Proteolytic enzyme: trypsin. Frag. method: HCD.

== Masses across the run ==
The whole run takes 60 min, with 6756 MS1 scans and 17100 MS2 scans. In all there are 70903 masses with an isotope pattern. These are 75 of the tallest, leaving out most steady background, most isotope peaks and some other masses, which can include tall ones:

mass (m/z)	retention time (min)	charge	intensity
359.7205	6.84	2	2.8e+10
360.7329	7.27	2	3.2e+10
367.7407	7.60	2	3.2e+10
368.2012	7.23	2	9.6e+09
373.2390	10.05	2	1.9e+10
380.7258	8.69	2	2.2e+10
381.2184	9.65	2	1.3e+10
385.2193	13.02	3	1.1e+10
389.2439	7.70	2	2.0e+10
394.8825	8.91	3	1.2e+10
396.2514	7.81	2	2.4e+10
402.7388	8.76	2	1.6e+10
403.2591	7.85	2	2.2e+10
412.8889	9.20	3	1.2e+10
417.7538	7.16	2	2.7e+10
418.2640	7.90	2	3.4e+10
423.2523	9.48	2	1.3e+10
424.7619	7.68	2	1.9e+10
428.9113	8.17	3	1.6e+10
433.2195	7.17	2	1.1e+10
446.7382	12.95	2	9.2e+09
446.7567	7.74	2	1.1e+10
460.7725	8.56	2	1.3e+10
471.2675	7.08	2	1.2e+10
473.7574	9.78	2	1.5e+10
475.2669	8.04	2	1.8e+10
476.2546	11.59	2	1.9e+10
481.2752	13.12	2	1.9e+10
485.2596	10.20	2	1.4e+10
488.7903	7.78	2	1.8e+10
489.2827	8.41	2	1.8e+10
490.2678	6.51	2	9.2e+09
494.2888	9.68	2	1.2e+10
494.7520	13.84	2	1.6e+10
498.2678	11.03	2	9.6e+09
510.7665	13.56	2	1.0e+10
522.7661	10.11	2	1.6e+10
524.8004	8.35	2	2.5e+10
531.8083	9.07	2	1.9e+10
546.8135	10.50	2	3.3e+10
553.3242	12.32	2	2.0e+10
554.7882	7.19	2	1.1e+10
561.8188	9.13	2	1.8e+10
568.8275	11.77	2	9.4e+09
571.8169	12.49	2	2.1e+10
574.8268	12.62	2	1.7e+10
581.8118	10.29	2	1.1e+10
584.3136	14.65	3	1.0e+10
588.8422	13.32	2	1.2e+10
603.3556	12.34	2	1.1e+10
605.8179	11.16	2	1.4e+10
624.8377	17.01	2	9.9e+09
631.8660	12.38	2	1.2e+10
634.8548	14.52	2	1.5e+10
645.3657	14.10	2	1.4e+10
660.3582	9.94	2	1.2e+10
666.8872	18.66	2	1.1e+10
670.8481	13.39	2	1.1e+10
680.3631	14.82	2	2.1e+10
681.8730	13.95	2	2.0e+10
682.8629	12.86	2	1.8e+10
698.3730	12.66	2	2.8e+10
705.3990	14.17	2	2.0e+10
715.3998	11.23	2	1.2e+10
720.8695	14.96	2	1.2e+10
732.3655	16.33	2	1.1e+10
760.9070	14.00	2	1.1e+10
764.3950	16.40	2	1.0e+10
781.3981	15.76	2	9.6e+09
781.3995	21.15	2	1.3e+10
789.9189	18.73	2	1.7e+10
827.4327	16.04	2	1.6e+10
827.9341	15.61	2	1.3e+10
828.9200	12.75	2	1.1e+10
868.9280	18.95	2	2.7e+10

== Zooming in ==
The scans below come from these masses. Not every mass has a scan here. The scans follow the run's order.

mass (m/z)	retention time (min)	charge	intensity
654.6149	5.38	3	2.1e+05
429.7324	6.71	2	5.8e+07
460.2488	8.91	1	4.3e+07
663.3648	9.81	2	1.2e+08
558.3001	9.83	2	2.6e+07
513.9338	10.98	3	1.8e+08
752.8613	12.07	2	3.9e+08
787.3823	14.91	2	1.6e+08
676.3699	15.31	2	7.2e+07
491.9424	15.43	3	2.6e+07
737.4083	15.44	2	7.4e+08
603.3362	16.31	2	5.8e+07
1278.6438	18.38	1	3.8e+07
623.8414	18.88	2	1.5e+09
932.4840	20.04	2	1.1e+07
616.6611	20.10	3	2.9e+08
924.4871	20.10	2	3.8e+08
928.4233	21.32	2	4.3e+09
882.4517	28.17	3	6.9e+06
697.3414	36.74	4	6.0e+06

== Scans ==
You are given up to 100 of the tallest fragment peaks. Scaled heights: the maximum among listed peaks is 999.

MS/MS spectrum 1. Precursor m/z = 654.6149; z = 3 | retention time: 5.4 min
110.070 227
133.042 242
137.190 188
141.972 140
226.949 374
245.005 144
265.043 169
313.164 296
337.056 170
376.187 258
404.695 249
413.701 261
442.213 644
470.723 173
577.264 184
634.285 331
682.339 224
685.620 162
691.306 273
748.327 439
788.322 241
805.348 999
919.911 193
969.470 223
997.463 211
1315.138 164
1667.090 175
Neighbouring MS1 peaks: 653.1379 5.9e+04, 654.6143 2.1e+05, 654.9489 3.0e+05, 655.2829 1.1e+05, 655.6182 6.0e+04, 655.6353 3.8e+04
Best hit: [TMT6plex]-SHGGGGSGGGGC[Carbamidomethyl]GGGGGGGSGSR
Certainty: very high, 99%
Peak labels: 110.070 [H immonium], 133.042 [C(cam) immonium], 313.164 [b(5)++], 376.187 [b(7)-H2O++], 404.695 [b(8)-H2O++], 413.701 [b(8)++], 442.213 [b(9)++], 470.723 [b(10)++], 577.264 [y(7)+], 634.285 [y(8)+], 682.339 [b(6)+], 691.306 [y(9)+], 748.327 [y(10)+], 788.322 [y(11)-NH3+], 805.348 [y(11)+], 997.463 [b(11)+]

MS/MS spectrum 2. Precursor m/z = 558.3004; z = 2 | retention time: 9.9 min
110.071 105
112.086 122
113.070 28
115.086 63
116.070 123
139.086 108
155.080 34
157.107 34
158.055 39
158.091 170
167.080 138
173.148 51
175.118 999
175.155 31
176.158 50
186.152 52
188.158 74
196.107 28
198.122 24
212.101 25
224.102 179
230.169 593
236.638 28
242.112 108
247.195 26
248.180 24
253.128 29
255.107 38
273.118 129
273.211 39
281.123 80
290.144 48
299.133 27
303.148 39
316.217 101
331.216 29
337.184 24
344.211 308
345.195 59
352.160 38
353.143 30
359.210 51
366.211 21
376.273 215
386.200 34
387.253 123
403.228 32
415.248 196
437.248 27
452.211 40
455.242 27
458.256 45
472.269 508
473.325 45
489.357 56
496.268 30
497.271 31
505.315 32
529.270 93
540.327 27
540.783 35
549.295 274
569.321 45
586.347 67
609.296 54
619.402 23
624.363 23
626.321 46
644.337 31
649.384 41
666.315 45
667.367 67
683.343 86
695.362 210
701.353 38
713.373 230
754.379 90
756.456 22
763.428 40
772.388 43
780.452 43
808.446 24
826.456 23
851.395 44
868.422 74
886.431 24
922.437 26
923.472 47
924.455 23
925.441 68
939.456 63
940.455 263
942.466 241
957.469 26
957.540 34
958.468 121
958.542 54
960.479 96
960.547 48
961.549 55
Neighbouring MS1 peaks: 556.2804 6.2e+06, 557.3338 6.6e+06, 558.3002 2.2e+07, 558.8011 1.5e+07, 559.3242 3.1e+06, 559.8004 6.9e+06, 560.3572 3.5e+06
Best hit: [TMT6plex]-NAGP[Oxidation]QIDR
Certainty: low, 55%
Peak labels: 112.086 [R-NH3 immonium], 157.107 [y(1)-H2O+], 158.091 [y(1)-NH3+], 175.118 [y(1)+], 230.169 [cleaved tag], 242.112 [internal P[Oxidation]Q], 273.118 [y(2)-NH3+], 290.144 [y(2)+], 299.133 [internal GP[Oxidation]Q], 316.217 [a(1)+], 344.211 [b(1)+], 386.200 [y(3)-NH3+], 387.253 [a(2)+], 403.228 [y(3)+], 415.248 [b(2)+], 455.242 [b(3)-NH3+], 472.269 [b(3)+], 549.295 [precursor-H2O++], 626.321 [y(5)-H2O+], 644.337 [y(5)+], 683.343 [y(6)-H2O+], 695.362 [b(5)-H2O+], 701.353 [y(6)+], 713.373 [b(5)+], 754.379 [y(7)-H2O+], 772.388 [y(7)+], 808.446 [b(6)-H2O+], 826.456 [b(6)+], 923.472 [b(7)-H2O+], 924.455 [b(7)-NH3+]

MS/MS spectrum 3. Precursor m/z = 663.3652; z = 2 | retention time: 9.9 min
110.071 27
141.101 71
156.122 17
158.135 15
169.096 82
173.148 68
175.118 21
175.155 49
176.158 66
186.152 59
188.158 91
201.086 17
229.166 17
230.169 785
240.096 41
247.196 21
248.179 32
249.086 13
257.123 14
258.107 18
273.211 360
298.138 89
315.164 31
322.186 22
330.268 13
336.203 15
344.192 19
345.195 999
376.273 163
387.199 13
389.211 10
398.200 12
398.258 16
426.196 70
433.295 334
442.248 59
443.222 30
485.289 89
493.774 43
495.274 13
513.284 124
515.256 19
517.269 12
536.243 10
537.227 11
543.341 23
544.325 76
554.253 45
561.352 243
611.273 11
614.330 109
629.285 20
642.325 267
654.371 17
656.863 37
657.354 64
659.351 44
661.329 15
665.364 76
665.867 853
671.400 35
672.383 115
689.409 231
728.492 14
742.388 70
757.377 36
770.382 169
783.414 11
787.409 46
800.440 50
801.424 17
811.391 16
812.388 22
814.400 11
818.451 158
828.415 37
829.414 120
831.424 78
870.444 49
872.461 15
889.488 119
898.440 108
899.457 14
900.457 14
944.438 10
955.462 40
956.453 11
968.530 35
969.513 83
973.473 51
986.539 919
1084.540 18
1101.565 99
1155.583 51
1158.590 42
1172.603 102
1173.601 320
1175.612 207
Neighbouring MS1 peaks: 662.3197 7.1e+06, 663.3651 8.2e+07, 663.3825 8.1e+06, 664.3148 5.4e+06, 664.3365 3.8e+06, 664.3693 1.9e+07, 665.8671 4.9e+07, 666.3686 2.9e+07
Best hit: [TMT6plex]-DVVEDYK[TMT6plex]
Certainty: high, 90%
Peak labels: 345.195 [b(1)+], 376.273 [y(1)+], 543.341 [b(3)+], 654.371 [y(3)+], 672.383 [b(4)+], 783.414 [y(4)+], 787.409 [b(5)+]

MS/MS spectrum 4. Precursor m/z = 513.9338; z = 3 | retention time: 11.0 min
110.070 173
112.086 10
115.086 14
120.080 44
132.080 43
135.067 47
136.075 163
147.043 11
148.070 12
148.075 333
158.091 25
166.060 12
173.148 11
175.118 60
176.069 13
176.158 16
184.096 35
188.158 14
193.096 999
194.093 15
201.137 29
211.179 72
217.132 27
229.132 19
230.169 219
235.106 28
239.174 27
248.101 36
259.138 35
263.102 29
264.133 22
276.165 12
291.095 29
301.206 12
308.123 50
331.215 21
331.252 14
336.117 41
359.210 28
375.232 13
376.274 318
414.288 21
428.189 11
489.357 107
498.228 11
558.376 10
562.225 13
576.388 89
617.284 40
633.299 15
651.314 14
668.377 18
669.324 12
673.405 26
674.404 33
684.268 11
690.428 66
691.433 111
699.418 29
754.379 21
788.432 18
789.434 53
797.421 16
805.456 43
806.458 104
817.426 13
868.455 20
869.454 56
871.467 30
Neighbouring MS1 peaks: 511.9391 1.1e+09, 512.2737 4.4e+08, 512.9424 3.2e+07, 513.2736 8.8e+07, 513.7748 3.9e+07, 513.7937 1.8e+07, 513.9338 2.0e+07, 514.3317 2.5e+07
Best hit: not identified

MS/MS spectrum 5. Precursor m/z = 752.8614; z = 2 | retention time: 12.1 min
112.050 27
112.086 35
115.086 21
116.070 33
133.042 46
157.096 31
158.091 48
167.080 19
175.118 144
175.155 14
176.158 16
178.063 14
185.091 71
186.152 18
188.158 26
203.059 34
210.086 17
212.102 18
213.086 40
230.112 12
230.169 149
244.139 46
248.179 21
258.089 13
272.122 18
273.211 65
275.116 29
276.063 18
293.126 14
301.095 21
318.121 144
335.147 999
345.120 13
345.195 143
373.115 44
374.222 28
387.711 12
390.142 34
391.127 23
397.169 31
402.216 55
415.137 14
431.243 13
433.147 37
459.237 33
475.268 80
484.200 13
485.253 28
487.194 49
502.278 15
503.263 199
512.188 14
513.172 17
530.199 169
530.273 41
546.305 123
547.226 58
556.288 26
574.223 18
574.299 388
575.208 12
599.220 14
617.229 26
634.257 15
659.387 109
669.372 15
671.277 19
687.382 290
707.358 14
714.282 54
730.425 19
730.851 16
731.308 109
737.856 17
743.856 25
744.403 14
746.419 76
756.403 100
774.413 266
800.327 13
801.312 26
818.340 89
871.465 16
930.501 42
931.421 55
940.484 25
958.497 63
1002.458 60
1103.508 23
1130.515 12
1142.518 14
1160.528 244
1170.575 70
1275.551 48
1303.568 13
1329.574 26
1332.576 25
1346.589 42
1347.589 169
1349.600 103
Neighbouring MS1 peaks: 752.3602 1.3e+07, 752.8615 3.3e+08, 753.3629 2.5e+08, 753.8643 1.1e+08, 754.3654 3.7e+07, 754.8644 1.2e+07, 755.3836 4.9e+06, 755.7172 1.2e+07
Best hit: [TMT6plex]-DGTALSPSPDC[Carbamidomethyl]R
Certainty: very high, 99%
Peak labels: 112.086 [R-NH3 immonium], 133.042 [C(cam) immonium], 157.096 [internal SP-CO], 158.091 [y(1)-NH3+], 167.080 [internal SP-H2O], 175.118 [y(1)+], 185.091 [internal SP], 212.102 [internal GTA-H2O], 213.086 [internal PD], 230.112 [internal GTA], 230.169 [cleaved tag], 272.122 [internal SPS], 276.063 [internal DC[Carbamidomethyl]], 318.121 [y(2)-NH3+], 335.147 [y(2)+], 345.195 [b(1)+], 373.115 [internal PDC[Carbamidomethyl]], 374.222 [a(2)+], 397.169 [internal PSPD], 402.216 [b(2)+], 433.147 [y(3)-NH3+], 475.268 [a(3)+], 485.253 [b(3)-H2O+], 503.263 [b(3)+], 530.199 [y(4)-NH3+], 546.305 [a(4)+], 547.226 [y(4)+], 556.288 [b(4)-H2O+], 574.299 [b(4)+], 617.229 [y(5)-NH3+], 634.257 [y(5)+], 659.387 [a(5)+], 669.372 [b(5)-H2O+], 687.382 [b(5)+], 714.282 [y(6)-NH3+], 731.308 [y(6)+], 743.856 [precursor-H2O++], 746.419 [a(6)+], 756.403 [b(6)-H2O+], 774.413 [b(6)+], 800.327 [y(7)-H2O+], 801.312 [y(7)-NH3+], 818.340 [y(7)+], 871.465 [b(7)+], 930.501 [a(8)+], 931.421 [y(8)+], 940.484 [b(8)-H2O+], 958.497 [b(8)+], 1002.458 [y(9)+], 1103.508 [y(10)+], 1142.518 [y(11)-H2O+], 1160.528 [y(11)+], 1170.575 [b(10)+]

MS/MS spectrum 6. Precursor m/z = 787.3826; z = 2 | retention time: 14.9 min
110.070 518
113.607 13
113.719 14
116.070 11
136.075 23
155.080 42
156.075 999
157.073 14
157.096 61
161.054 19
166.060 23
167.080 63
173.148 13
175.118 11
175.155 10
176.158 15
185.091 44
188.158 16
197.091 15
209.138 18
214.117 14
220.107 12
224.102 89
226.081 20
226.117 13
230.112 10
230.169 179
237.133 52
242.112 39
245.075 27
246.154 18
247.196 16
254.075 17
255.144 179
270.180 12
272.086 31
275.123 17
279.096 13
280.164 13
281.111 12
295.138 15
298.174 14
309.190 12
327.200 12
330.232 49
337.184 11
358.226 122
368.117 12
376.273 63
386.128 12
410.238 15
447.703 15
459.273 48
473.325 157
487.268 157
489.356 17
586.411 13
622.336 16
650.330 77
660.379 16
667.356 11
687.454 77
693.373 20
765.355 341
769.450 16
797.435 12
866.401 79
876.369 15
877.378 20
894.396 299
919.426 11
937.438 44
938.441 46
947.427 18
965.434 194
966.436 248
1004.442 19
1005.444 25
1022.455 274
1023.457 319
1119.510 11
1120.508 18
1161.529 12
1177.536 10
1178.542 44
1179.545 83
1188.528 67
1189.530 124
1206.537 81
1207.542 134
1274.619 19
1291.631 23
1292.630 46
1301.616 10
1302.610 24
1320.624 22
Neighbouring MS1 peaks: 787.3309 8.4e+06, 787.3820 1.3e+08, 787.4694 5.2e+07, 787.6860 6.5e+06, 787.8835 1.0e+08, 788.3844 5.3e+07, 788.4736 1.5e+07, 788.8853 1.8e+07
Best hit: [TMT6plex]-QEYDEAGPSIVH
Certainty: very high, 99%
Peak labels: 110.070 [H immonium], 136.075 [Y immonium], 155.080 [internal GP], 156.075 [y(1)+], 157.096 [internal PS-CO], 167.080 [internal PS-H2O], 185.091 [internal PS], 224.102 [internal GPS-H2O], 226.117 [internal AGP], 230.169 [cleaved tag], 237.133 [y(2)-H2O+], 242.112 [internal GPS], 245.075 [internal DE], 255.144 [y(2)+], 279.096 [internal YD], 280.164 [internal PSI-H2O], 298.174 [internal PSI], 330.232 [a(1)+], 358.226 [b(1)+], 459.273 [a(2)+], 487.268 [b(2)+], 622.336 [a(3)+], 650.330 [b(3)+], 765.355 [b(4)+], 866.401 [a(5)+], 877.378 [b(5)-NH3+], 894.396 [b(5)+], 937.438 [a(6)+], 938.441 [a(6)+ isotope], 947.427 [b(6)-H2O+], 965.434 [b(6)+], 1004.442 [b(7)-H2O+], 1022.455 [b(7)+], 1023.457 [b(7)+ isotope], 1119.510 [b(8)+], 1178.542 [a(9)+], 1188.528 [b(9)-H2O+], 1206.537 [b(9)+], 1301.616 [b(10)-H2O+]

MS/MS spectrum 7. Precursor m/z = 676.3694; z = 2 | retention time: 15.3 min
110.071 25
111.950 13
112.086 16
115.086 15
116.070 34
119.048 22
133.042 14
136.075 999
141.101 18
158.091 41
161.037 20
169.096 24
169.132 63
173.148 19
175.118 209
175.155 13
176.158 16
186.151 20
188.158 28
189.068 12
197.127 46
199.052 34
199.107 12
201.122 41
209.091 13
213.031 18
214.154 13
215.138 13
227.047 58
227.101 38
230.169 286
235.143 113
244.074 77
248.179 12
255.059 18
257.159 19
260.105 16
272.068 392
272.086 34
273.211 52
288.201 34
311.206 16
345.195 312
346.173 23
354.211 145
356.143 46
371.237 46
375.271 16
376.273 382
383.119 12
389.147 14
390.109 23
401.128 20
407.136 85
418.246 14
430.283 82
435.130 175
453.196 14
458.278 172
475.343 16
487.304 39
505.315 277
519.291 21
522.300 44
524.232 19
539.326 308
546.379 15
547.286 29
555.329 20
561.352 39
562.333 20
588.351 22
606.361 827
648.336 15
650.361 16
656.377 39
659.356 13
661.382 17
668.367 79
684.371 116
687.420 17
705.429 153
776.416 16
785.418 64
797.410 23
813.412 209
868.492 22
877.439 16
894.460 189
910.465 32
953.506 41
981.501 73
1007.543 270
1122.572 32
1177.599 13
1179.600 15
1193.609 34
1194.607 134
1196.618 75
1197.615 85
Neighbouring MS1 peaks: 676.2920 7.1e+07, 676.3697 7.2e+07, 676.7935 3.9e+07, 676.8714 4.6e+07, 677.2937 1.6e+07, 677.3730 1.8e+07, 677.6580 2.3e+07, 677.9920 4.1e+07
Best hit: [TMT6plex]-DLPEEPAPVR
Certainty: very high, 99%
Peak labels: 112.086 [R-NH3 immonium], 158.091 [y(1)-NH3+], 175.118 [y(1)+], 230.169 [cleaved tag], 257.159 [y(2)-NH3+], 345.195 [b(1)+], 354.211 [y(3)-NH3+], 356.143 [internal PEE], 371.237 [y(3)+], 430.283 [a(2)+], 453.196 [internal PEEP], 458.278 [b(2)+], 522.300 [y(5)-NH3+], 524.232 [internal PEEPA], 539.326 [y(5)+], 555.329 [b(3)+], 650.361 [y(6)-H2O+], 656.377 [a(4)+], 668.367 [y(6)+], 684.371 [b(4)+], 785.418 [a(5)+], 797.410 [y(7)+], 813.412 [b(5)+], 877.439 [y(8)-NH3+], 894.460 [y(8)+], 910.465 [b(6)+], 953.506 [a(7)+], 981.501 [b(7)+], 1007.543 [y(9)+]

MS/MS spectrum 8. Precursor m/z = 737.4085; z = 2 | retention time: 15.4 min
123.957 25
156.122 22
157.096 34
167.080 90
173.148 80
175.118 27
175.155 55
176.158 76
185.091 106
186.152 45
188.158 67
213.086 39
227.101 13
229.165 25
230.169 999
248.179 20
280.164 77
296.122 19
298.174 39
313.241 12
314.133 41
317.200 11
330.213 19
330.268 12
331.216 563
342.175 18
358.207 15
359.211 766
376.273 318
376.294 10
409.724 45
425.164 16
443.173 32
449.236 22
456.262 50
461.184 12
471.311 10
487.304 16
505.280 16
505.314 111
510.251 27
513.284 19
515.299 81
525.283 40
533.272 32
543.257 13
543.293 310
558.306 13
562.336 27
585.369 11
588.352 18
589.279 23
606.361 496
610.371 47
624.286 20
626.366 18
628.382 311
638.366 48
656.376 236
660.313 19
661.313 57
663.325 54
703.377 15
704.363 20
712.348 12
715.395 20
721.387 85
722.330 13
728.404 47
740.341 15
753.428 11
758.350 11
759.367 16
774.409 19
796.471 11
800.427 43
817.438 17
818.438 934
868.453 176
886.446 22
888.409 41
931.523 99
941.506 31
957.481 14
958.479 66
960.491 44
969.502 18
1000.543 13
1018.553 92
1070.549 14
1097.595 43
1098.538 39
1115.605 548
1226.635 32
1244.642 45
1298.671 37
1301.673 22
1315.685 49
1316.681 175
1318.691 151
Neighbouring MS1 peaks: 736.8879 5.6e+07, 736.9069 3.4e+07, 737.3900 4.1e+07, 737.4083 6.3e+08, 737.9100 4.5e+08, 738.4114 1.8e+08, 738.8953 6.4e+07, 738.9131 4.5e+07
Best hit: [TMT6plex]-EPSLPDTEK[TMT6plex]
Certainty: very high, 99%
Peak labels: 157.096 [internal PS-CO], 167.080 [internal PS-H2O], 185.091 [internal PS], 213.086 [internal PD], 230.169 [cleaved tag], 280.164 [internal PSL-H2O], 296.122 [internal PDT-H2O], 298.174 [internal PSL], 314.133 [internal PDT], 331.216 [a(1)+], 359.211 [b(1)+], 376.273 [y(1)+], 409.724 [y(5)++], 443.173 [internal PDTE], 456.262 [b(2)+], 487.304 [y(2)-H2O+], 505.314 [y(2)+], 510.251 [internal PSLPD], 515.299 [a(3)+], 525.283 [b(3)-H2O+], 543.293 [b(3)+], 558.306 [y(8)++], 588.352 [y(3)-H2O+], 606.361 [y(3)+], 628.382 [a(4)+], 638.366 [b(4)-H2O+], 656.376 [b(4)+], 703.377 [y(4)-H2O+], 704.363 [y(4)-NH3+], 721.387 [y(4)+], 728.404 [precursor-H2O++], 753.428 [b(5)+], 800.427 [y(5)-H2O+], 818.438 [y(5)+], 868.453 [b(6)+], 931.523 [y(6)+], 941.506 [a(7)+], 969.502 [b(7)+], 1000.543 [y(7)-H2O+], 1018.553 [y(7)+], 1070.549 [a(8)+], 1097.595 [y(8)-H2O+], 1098.538 [b(8)+], 1115.605 [y(8)+]

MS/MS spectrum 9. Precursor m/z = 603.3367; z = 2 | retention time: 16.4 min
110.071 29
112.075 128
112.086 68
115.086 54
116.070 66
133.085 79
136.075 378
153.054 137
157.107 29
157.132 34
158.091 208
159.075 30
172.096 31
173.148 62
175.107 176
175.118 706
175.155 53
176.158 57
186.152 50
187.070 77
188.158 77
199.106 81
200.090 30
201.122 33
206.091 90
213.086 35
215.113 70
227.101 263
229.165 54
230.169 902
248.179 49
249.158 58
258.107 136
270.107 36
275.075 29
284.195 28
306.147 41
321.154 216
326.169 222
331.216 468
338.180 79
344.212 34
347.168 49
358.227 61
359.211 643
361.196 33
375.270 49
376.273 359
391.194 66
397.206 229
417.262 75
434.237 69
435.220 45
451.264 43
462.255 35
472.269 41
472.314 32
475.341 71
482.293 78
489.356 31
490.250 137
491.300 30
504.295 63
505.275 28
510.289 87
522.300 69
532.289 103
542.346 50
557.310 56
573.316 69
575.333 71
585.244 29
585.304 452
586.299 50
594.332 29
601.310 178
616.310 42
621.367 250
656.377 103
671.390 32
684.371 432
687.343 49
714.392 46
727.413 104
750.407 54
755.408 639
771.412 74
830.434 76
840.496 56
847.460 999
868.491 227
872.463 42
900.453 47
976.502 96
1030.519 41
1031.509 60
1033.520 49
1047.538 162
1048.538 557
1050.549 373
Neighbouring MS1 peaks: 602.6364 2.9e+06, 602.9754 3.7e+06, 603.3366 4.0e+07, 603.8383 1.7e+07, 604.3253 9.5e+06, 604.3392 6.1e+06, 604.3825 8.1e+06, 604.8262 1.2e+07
Best hit: [TMT6plex]-EPEVALYR
Certainty: very high, 99%
Peak labels: 112.086 [R-NH3 immonium], 136.075 [Y immonium], 157.107 [y(1)-H2O+], 158.091 [y(1)-NH3+], 175.118 [y(1)+], 199.106 [internal PE-CO], 227.101 [internal PE], 230.169 [cleaved tag], 284.195 [internal VAL], 321.154 [y(2)-NH3+], 326.169 [internal PEV], 331.216 [a(1)+], 338.180 [y(2)+], 359.211 [b(1)+], 397.206 [internal PEVA], 434.237 [y(3)-NH3+], 451.264 [y(3)+], 505.275 [y(4)-NH3+], 510.289 [internal PEVAL], 522.300 [y(4)+], 557.310 [a(3)+], 585.304 [b(3)+], 594.332 [precursor-H2O++], 621.367 [y(5)+], 656.377 [a(4)+], 684.371 [b(4)+], 727.413 [a(5)+], 750.407 [y(6)+], 755.408 [b(5)+], 830.434 [y(7)-NH3+], 840.496 [a(6)+], 847.460 [y(7)+], 868.491 [b(6)+]

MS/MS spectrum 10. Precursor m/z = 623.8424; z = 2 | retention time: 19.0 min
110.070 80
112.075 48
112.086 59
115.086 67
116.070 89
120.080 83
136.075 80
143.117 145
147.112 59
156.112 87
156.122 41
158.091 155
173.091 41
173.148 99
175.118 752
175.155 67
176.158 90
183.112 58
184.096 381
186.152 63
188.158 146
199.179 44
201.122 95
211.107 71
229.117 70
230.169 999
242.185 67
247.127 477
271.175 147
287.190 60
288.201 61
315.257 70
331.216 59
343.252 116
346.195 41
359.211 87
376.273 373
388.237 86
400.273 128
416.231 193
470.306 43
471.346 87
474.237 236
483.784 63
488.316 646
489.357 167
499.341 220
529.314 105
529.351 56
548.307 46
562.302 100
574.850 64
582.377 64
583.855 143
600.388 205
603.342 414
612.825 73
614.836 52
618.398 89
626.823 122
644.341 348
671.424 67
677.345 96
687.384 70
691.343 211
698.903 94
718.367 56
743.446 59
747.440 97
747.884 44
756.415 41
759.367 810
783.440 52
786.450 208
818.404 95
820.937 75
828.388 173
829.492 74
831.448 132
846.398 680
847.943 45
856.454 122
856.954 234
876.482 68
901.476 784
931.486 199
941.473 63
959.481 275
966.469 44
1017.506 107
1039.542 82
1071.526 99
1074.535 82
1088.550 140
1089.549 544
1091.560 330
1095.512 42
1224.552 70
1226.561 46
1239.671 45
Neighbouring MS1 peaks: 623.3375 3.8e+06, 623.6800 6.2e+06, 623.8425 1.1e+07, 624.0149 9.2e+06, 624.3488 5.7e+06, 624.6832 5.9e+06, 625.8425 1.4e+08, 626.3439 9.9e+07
Best hit: [TMT6plex]-GELDDSLLR
Certainty: very high, 99%
Peak labels: 112.086 [R-NH3 immonium], 158.091 [y(1)-NH3+], 175.118 [y(1)+], 230.169 [cleaved tag], 271.175 [y(2)-NH3+], 287.190 [b(1)+], 288.201 [y(2)+], 388.237 [a(2)+], 416.231 [b(2)+], 470.306 [y(4)-H2O+], 488.316 [y(4)+], 529.314 [b(3)+], 603.342 [y(5)+], 614.836 [precursor-H2O++], 644.341 [b(4)+], 718.367 [y(6)+], 759.367 [b(5)+], 818.404 [a(6)+], 828.388 [b(6)-H2O+], 831.448 [y(7)+], 846.398 [b(6)+], 931.486 [a(7)+], 941.473 [b(7)-H2O+], 959.481 [b(7)+]
Probably mixed in: [TMT6plex]-EDK[TMT6plex]YEEEIK[TMT6plex], charge 3, m/z 624.01; its peaks: 376.273 [y(1)+], 474.237 [b(2)+], 489.357 [y(2)+], 618.398 [y(3)+], 747.440 [y(4)+], 876.482 [y(5)+], 1039.542 [y(6)+]

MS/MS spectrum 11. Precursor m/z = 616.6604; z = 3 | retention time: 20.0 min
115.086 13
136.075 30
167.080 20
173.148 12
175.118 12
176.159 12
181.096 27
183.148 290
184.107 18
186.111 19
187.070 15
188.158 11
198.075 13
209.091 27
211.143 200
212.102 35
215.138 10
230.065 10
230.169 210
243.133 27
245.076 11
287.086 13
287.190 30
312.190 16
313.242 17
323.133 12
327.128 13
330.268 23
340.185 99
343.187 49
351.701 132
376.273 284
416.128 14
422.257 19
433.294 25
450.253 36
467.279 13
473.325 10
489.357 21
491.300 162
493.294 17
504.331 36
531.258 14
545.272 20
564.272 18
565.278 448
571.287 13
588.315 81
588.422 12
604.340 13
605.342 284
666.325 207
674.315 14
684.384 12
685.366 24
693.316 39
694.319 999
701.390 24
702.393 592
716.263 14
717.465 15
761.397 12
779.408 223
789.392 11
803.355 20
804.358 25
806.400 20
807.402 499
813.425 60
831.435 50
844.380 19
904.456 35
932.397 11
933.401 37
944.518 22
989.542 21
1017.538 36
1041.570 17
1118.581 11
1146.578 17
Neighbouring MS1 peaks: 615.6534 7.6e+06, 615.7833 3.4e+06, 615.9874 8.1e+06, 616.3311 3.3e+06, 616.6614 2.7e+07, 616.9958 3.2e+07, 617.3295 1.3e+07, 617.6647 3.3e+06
Best hit: [TMT6plex]-GYDEIPLEPNDK[TMT6plex]
Certainty: very high, 99%
Peak labels: 136.075 [Y immonium], 183.148 [internal IP-CO], 184.107 [internal PN-CO], 211.143 [internal IP], 212.102 [internal PN], 215.138 [internal EI-CO], 230.169 [cleaved tag], 243.133 [internal EI], 245.076 [internal DE], 287.190 [b(1)+], 327.128 [internal PND], 340.185 [internal EIP], 343.187 [y(4)-NH3++], 351.701 [y(4)++], 376.273 [y(1)+], 422.257 [a(2)+], 450.253 [b(2)+], 491.300 [y(2)+], 565.278 [b(3)+], 588.315 [y(3)-NH3+], 605.342 [y(3)+], 666.325 [a(4)+], 684.384 [y(4)-H2O+], 685.366 [y(4)-NH3+], 694.319 [b(4)+], 702.393 [y(4)+], 779.408 [a(5)+], 789.392 [b(5)-H2O+], 807.402 [b(5)+], 813.425 [y(5)-H2O+], 831.435 [y(5)+], 904.456 [b(6)+], 944.518 [y(6)+], 989.542 [a(7)+], 1017.538 [b(7)+], 1041.570 [y(7)+], 1118.581 [a(8)+], 1146.578 [b(8)+]

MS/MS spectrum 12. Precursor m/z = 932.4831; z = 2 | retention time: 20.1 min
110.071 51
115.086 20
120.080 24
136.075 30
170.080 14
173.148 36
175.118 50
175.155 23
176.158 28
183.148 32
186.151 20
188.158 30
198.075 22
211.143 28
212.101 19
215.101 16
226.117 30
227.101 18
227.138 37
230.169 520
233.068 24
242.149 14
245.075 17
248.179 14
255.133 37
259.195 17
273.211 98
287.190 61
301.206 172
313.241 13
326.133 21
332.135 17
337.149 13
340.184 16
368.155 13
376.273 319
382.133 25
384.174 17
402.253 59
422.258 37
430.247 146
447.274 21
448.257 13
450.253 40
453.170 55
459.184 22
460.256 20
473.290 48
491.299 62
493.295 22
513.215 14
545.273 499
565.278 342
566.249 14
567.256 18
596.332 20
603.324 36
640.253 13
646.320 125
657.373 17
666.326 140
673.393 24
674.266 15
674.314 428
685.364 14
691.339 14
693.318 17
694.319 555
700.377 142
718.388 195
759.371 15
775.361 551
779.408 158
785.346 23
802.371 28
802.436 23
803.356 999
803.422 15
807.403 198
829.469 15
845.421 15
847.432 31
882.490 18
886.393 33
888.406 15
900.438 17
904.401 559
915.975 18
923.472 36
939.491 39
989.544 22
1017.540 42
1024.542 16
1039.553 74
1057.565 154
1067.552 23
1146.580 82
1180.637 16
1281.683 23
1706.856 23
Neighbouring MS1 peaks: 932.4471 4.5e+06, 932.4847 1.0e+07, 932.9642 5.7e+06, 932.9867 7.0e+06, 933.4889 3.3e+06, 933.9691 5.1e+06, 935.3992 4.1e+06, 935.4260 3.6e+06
Against scan 11, the neutral mass is about 15.99 Da heavier. Shared peaks include that scan's b(2)+, b(3)+, b(4)+, b(5)+, b(7)+, b(8)+, y(1)+ and y(2)+. Shifted by that mass: scan 11's y(4)+ to 718.388, y(5)+ to 847.432, y(7)+ to 1057.565.
Best hit: [TMT6plex]-GYDEIPLEP[Oxidation]NDK[TMT6plex]
Certainty: moderate, 70%
Peak labels: 136.075 [Y immonium], 230.169 [cleaved tag], 259.195 [a(1)+], 287.190 [b(1)+], 340.184 [internal EIP], 376.273 [y(1)+], 422.258 [a(2)+], 450.253 [b(2)+], 473.290 [y(2)-H2O+], 491.299 [y(2)+], 565.278 [b(3)+], 666.326 [a(4)+], 694.319 [b(4)+], 700.377 [y(4)-H2O+], 718.388 [y(4)+], 779.408 [a(5)+], 807.403 [b(5)+], 847.432 [y(5)+], 923.472 [precursor-H2O++], 989.544 [a(7)+], 1017.540 [b(7)+], 1039.553 [y(7)-H2O+], 1057.565 [y(7)+], 1146.580 [b(8)+], 1281.683 [y(9)-H2O+]

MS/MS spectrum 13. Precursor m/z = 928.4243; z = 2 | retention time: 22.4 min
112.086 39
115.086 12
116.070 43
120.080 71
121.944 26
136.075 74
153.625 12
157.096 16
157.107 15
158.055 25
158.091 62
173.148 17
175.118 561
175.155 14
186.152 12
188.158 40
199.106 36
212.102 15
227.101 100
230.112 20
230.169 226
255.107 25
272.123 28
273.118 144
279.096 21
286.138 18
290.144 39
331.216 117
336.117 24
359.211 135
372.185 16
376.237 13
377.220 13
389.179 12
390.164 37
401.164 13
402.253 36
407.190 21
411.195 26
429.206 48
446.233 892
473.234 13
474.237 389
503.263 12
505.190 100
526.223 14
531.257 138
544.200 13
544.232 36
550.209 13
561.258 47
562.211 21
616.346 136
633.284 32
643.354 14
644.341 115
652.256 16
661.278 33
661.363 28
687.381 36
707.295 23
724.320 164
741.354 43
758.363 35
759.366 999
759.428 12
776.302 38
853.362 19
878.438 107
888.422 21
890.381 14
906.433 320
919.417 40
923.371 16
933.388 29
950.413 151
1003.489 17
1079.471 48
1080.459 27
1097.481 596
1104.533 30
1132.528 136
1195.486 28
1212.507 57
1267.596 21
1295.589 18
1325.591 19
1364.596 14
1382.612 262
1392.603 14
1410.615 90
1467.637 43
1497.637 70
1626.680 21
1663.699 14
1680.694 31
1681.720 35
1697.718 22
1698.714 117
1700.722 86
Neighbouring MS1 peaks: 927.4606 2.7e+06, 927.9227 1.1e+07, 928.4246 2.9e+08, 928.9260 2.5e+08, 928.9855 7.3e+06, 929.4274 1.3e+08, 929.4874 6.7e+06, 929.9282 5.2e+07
Best hit: no peptide assigned

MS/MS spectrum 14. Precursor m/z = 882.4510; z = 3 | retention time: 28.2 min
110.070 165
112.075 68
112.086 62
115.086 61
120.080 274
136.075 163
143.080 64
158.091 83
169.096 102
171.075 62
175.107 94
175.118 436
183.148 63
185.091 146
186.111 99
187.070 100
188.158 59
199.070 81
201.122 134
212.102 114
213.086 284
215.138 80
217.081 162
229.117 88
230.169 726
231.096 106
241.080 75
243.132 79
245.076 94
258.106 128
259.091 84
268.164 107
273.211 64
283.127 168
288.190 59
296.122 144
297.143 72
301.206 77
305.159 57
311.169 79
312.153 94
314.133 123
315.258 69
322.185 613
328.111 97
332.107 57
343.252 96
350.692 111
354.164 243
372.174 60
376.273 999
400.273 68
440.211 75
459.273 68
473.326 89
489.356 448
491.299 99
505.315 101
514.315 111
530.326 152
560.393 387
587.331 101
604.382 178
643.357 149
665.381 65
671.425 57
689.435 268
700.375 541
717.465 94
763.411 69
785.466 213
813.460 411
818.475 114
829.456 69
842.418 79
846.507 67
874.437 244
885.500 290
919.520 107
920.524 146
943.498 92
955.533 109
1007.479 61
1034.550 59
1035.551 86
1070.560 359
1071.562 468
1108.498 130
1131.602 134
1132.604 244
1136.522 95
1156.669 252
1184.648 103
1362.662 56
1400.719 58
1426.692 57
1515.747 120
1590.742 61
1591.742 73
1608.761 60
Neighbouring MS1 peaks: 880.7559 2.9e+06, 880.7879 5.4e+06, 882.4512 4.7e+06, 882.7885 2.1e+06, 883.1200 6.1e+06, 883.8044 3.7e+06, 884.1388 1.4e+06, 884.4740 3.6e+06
Best hit: [TMT6plex]-IGNEGLAADLTDDPDTEEALK[TMT6plex]
Certainty: very high, 99%
Peak labels: 230.169 [cleaved tag], 258.106 [internal AAD], 296.122 [internal PDT-H2O], 314.133 [internal PDT], 315.258 [a(1)+], 328.111 [internal DDP], 332.107 [internal TDD], 343.252 [b(1)+], 376.273 [y(1)+], 400.273 [b(2)+], 489.356 [y(2)+], 514.315 [b(3)+], 560.393 [y(3)+], 643.357 [b(4)+], 671.425 [y(4)-H2O+], 689.435 [y(4)+], 700.375 [b(5)+], 785.466 [a(6)+], 813.460 [b(6)+], 818.475 [y(5)+], 919.520 [y(6)+], 955.533 [b(8)+], 1034.550 [y(7)+], 1070.560 [b(9)+], 1071.562 [b(9)+ isotope], 1131.602 [y(8)+]

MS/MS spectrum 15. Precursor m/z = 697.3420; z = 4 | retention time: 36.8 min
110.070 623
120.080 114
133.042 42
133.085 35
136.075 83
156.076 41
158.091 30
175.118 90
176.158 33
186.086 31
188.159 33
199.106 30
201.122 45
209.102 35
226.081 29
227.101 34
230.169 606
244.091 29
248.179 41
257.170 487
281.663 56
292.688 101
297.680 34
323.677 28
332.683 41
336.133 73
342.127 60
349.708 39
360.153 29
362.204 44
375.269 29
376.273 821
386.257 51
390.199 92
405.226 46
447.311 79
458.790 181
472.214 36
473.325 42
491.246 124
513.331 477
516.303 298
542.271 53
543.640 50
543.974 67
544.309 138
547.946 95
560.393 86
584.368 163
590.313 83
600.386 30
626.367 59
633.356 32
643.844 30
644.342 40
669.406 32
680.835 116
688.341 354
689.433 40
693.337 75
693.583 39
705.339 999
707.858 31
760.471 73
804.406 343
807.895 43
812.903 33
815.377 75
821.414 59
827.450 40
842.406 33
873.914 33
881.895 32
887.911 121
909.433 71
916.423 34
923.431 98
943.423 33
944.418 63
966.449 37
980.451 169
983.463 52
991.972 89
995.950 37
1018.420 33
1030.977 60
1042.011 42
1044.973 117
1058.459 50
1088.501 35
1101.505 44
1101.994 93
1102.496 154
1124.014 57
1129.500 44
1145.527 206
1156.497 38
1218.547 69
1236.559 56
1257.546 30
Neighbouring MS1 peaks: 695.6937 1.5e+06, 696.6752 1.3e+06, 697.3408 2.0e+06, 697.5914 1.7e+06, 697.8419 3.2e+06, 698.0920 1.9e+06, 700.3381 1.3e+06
Best hit: [TMT6plex]-C[Carbamidomethyl]TVDVPEDLREAC[Carbamidomethyl]ANENAHK[TMT6plex]
Certainty: very high, 99%
Peak labels: 110.070 [H immonium], 133.042 [C(cam) immonium], 158.091 [internal AN-CO], 186.086 [internal AN], 199.106 [internal PE-CO], 201.122 [internal TV], 209.102 [internal AH], 226.081 [internal NE-H2O], 227.101 [internal PE], 230.169 [cleaved tag], 244.091 [internal NE], 257.170 [y(2)++], 292.688 [y(3)++], 342.127 [internal PED], 349.708 [y(4)++], 362.204 [a(1)+], 376.273 [y(1)+], 390.199 [b(1)+], 405.226 [y(5)-H2O++], 491.246 [b(2)+], 513.331 [y(2)+], 547.946 [y(12)+++], 584.368 [y(3)+], 590.313 [b(3)+], 705.339 [b(4)+], 707.858 [b(10)++], 804.406 [b(5)+], 807.895 [b(12)++], 812.903 [y(12)-NH3++], 821.414 [y(12)++], 827.450 [y(5)+], 887.911 [b(13)++], 923.431 [b(14)++], 980.451 [b(15)++], 983.463 [y(15)-NH3++], 991.972 [y(15)++], 1044.973 [b(16)++], 1101.994 [b(17)++], 1102.496 [b(17)++ isotope], 1145.527 [b(8)+]

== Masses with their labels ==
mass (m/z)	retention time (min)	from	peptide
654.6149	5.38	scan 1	[TMT6plex]-SHGGGGSGGGGC[Carbamidomethyl]GGGGGGGSGSR
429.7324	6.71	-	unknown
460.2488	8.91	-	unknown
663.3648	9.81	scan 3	[TMT6plex]-DVVEDYK[TMT6plex]
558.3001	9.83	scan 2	[TMT6plex]-NAGP[Oxidation]QIDR (uncertain)
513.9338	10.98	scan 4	unknown
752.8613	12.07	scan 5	[TMT6plex]-DGTALSPSPDC[Carbamidomethyl]R
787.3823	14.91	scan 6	[TMT6plex]-QEYDEAGPSIVH
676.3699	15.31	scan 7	[TMT6plex]-DLPEEPAPVR
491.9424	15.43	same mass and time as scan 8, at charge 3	[TMT6plex]-EPSLPDTEK[TMT6plex]
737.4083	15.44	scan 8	[TMT6plex]-EPSLPDTEK[TMT6plex]
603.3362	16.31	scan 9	[TMT6plex]-EPEVALYR
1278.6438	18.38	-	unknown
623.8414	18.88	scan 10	[TMT6plex]-GELDDSLLR
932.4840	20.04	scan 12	[TMT6plex]-GYDEIPLEP[Oxidation]NDK[TMT6plex] (uncertain)
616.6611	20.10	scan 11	[TMT6plex]-GYDEIPLEPNDK[TMT6plex]
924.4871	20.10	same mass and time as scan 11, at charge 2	[TMT6plex]-GYDEIPLEPNDK[TMT6plex]
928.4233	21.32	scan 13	unknown
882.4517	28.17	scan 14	[TMT6plex]-IGNEGLAADLTDDPDTEEALK[TMT6plex]
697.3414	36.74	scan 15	[TMT6plex]-C[Carbamidomethyl]TVDVPEDLREAC[Carbamidomethyl]ANENAHK[TMT6plex]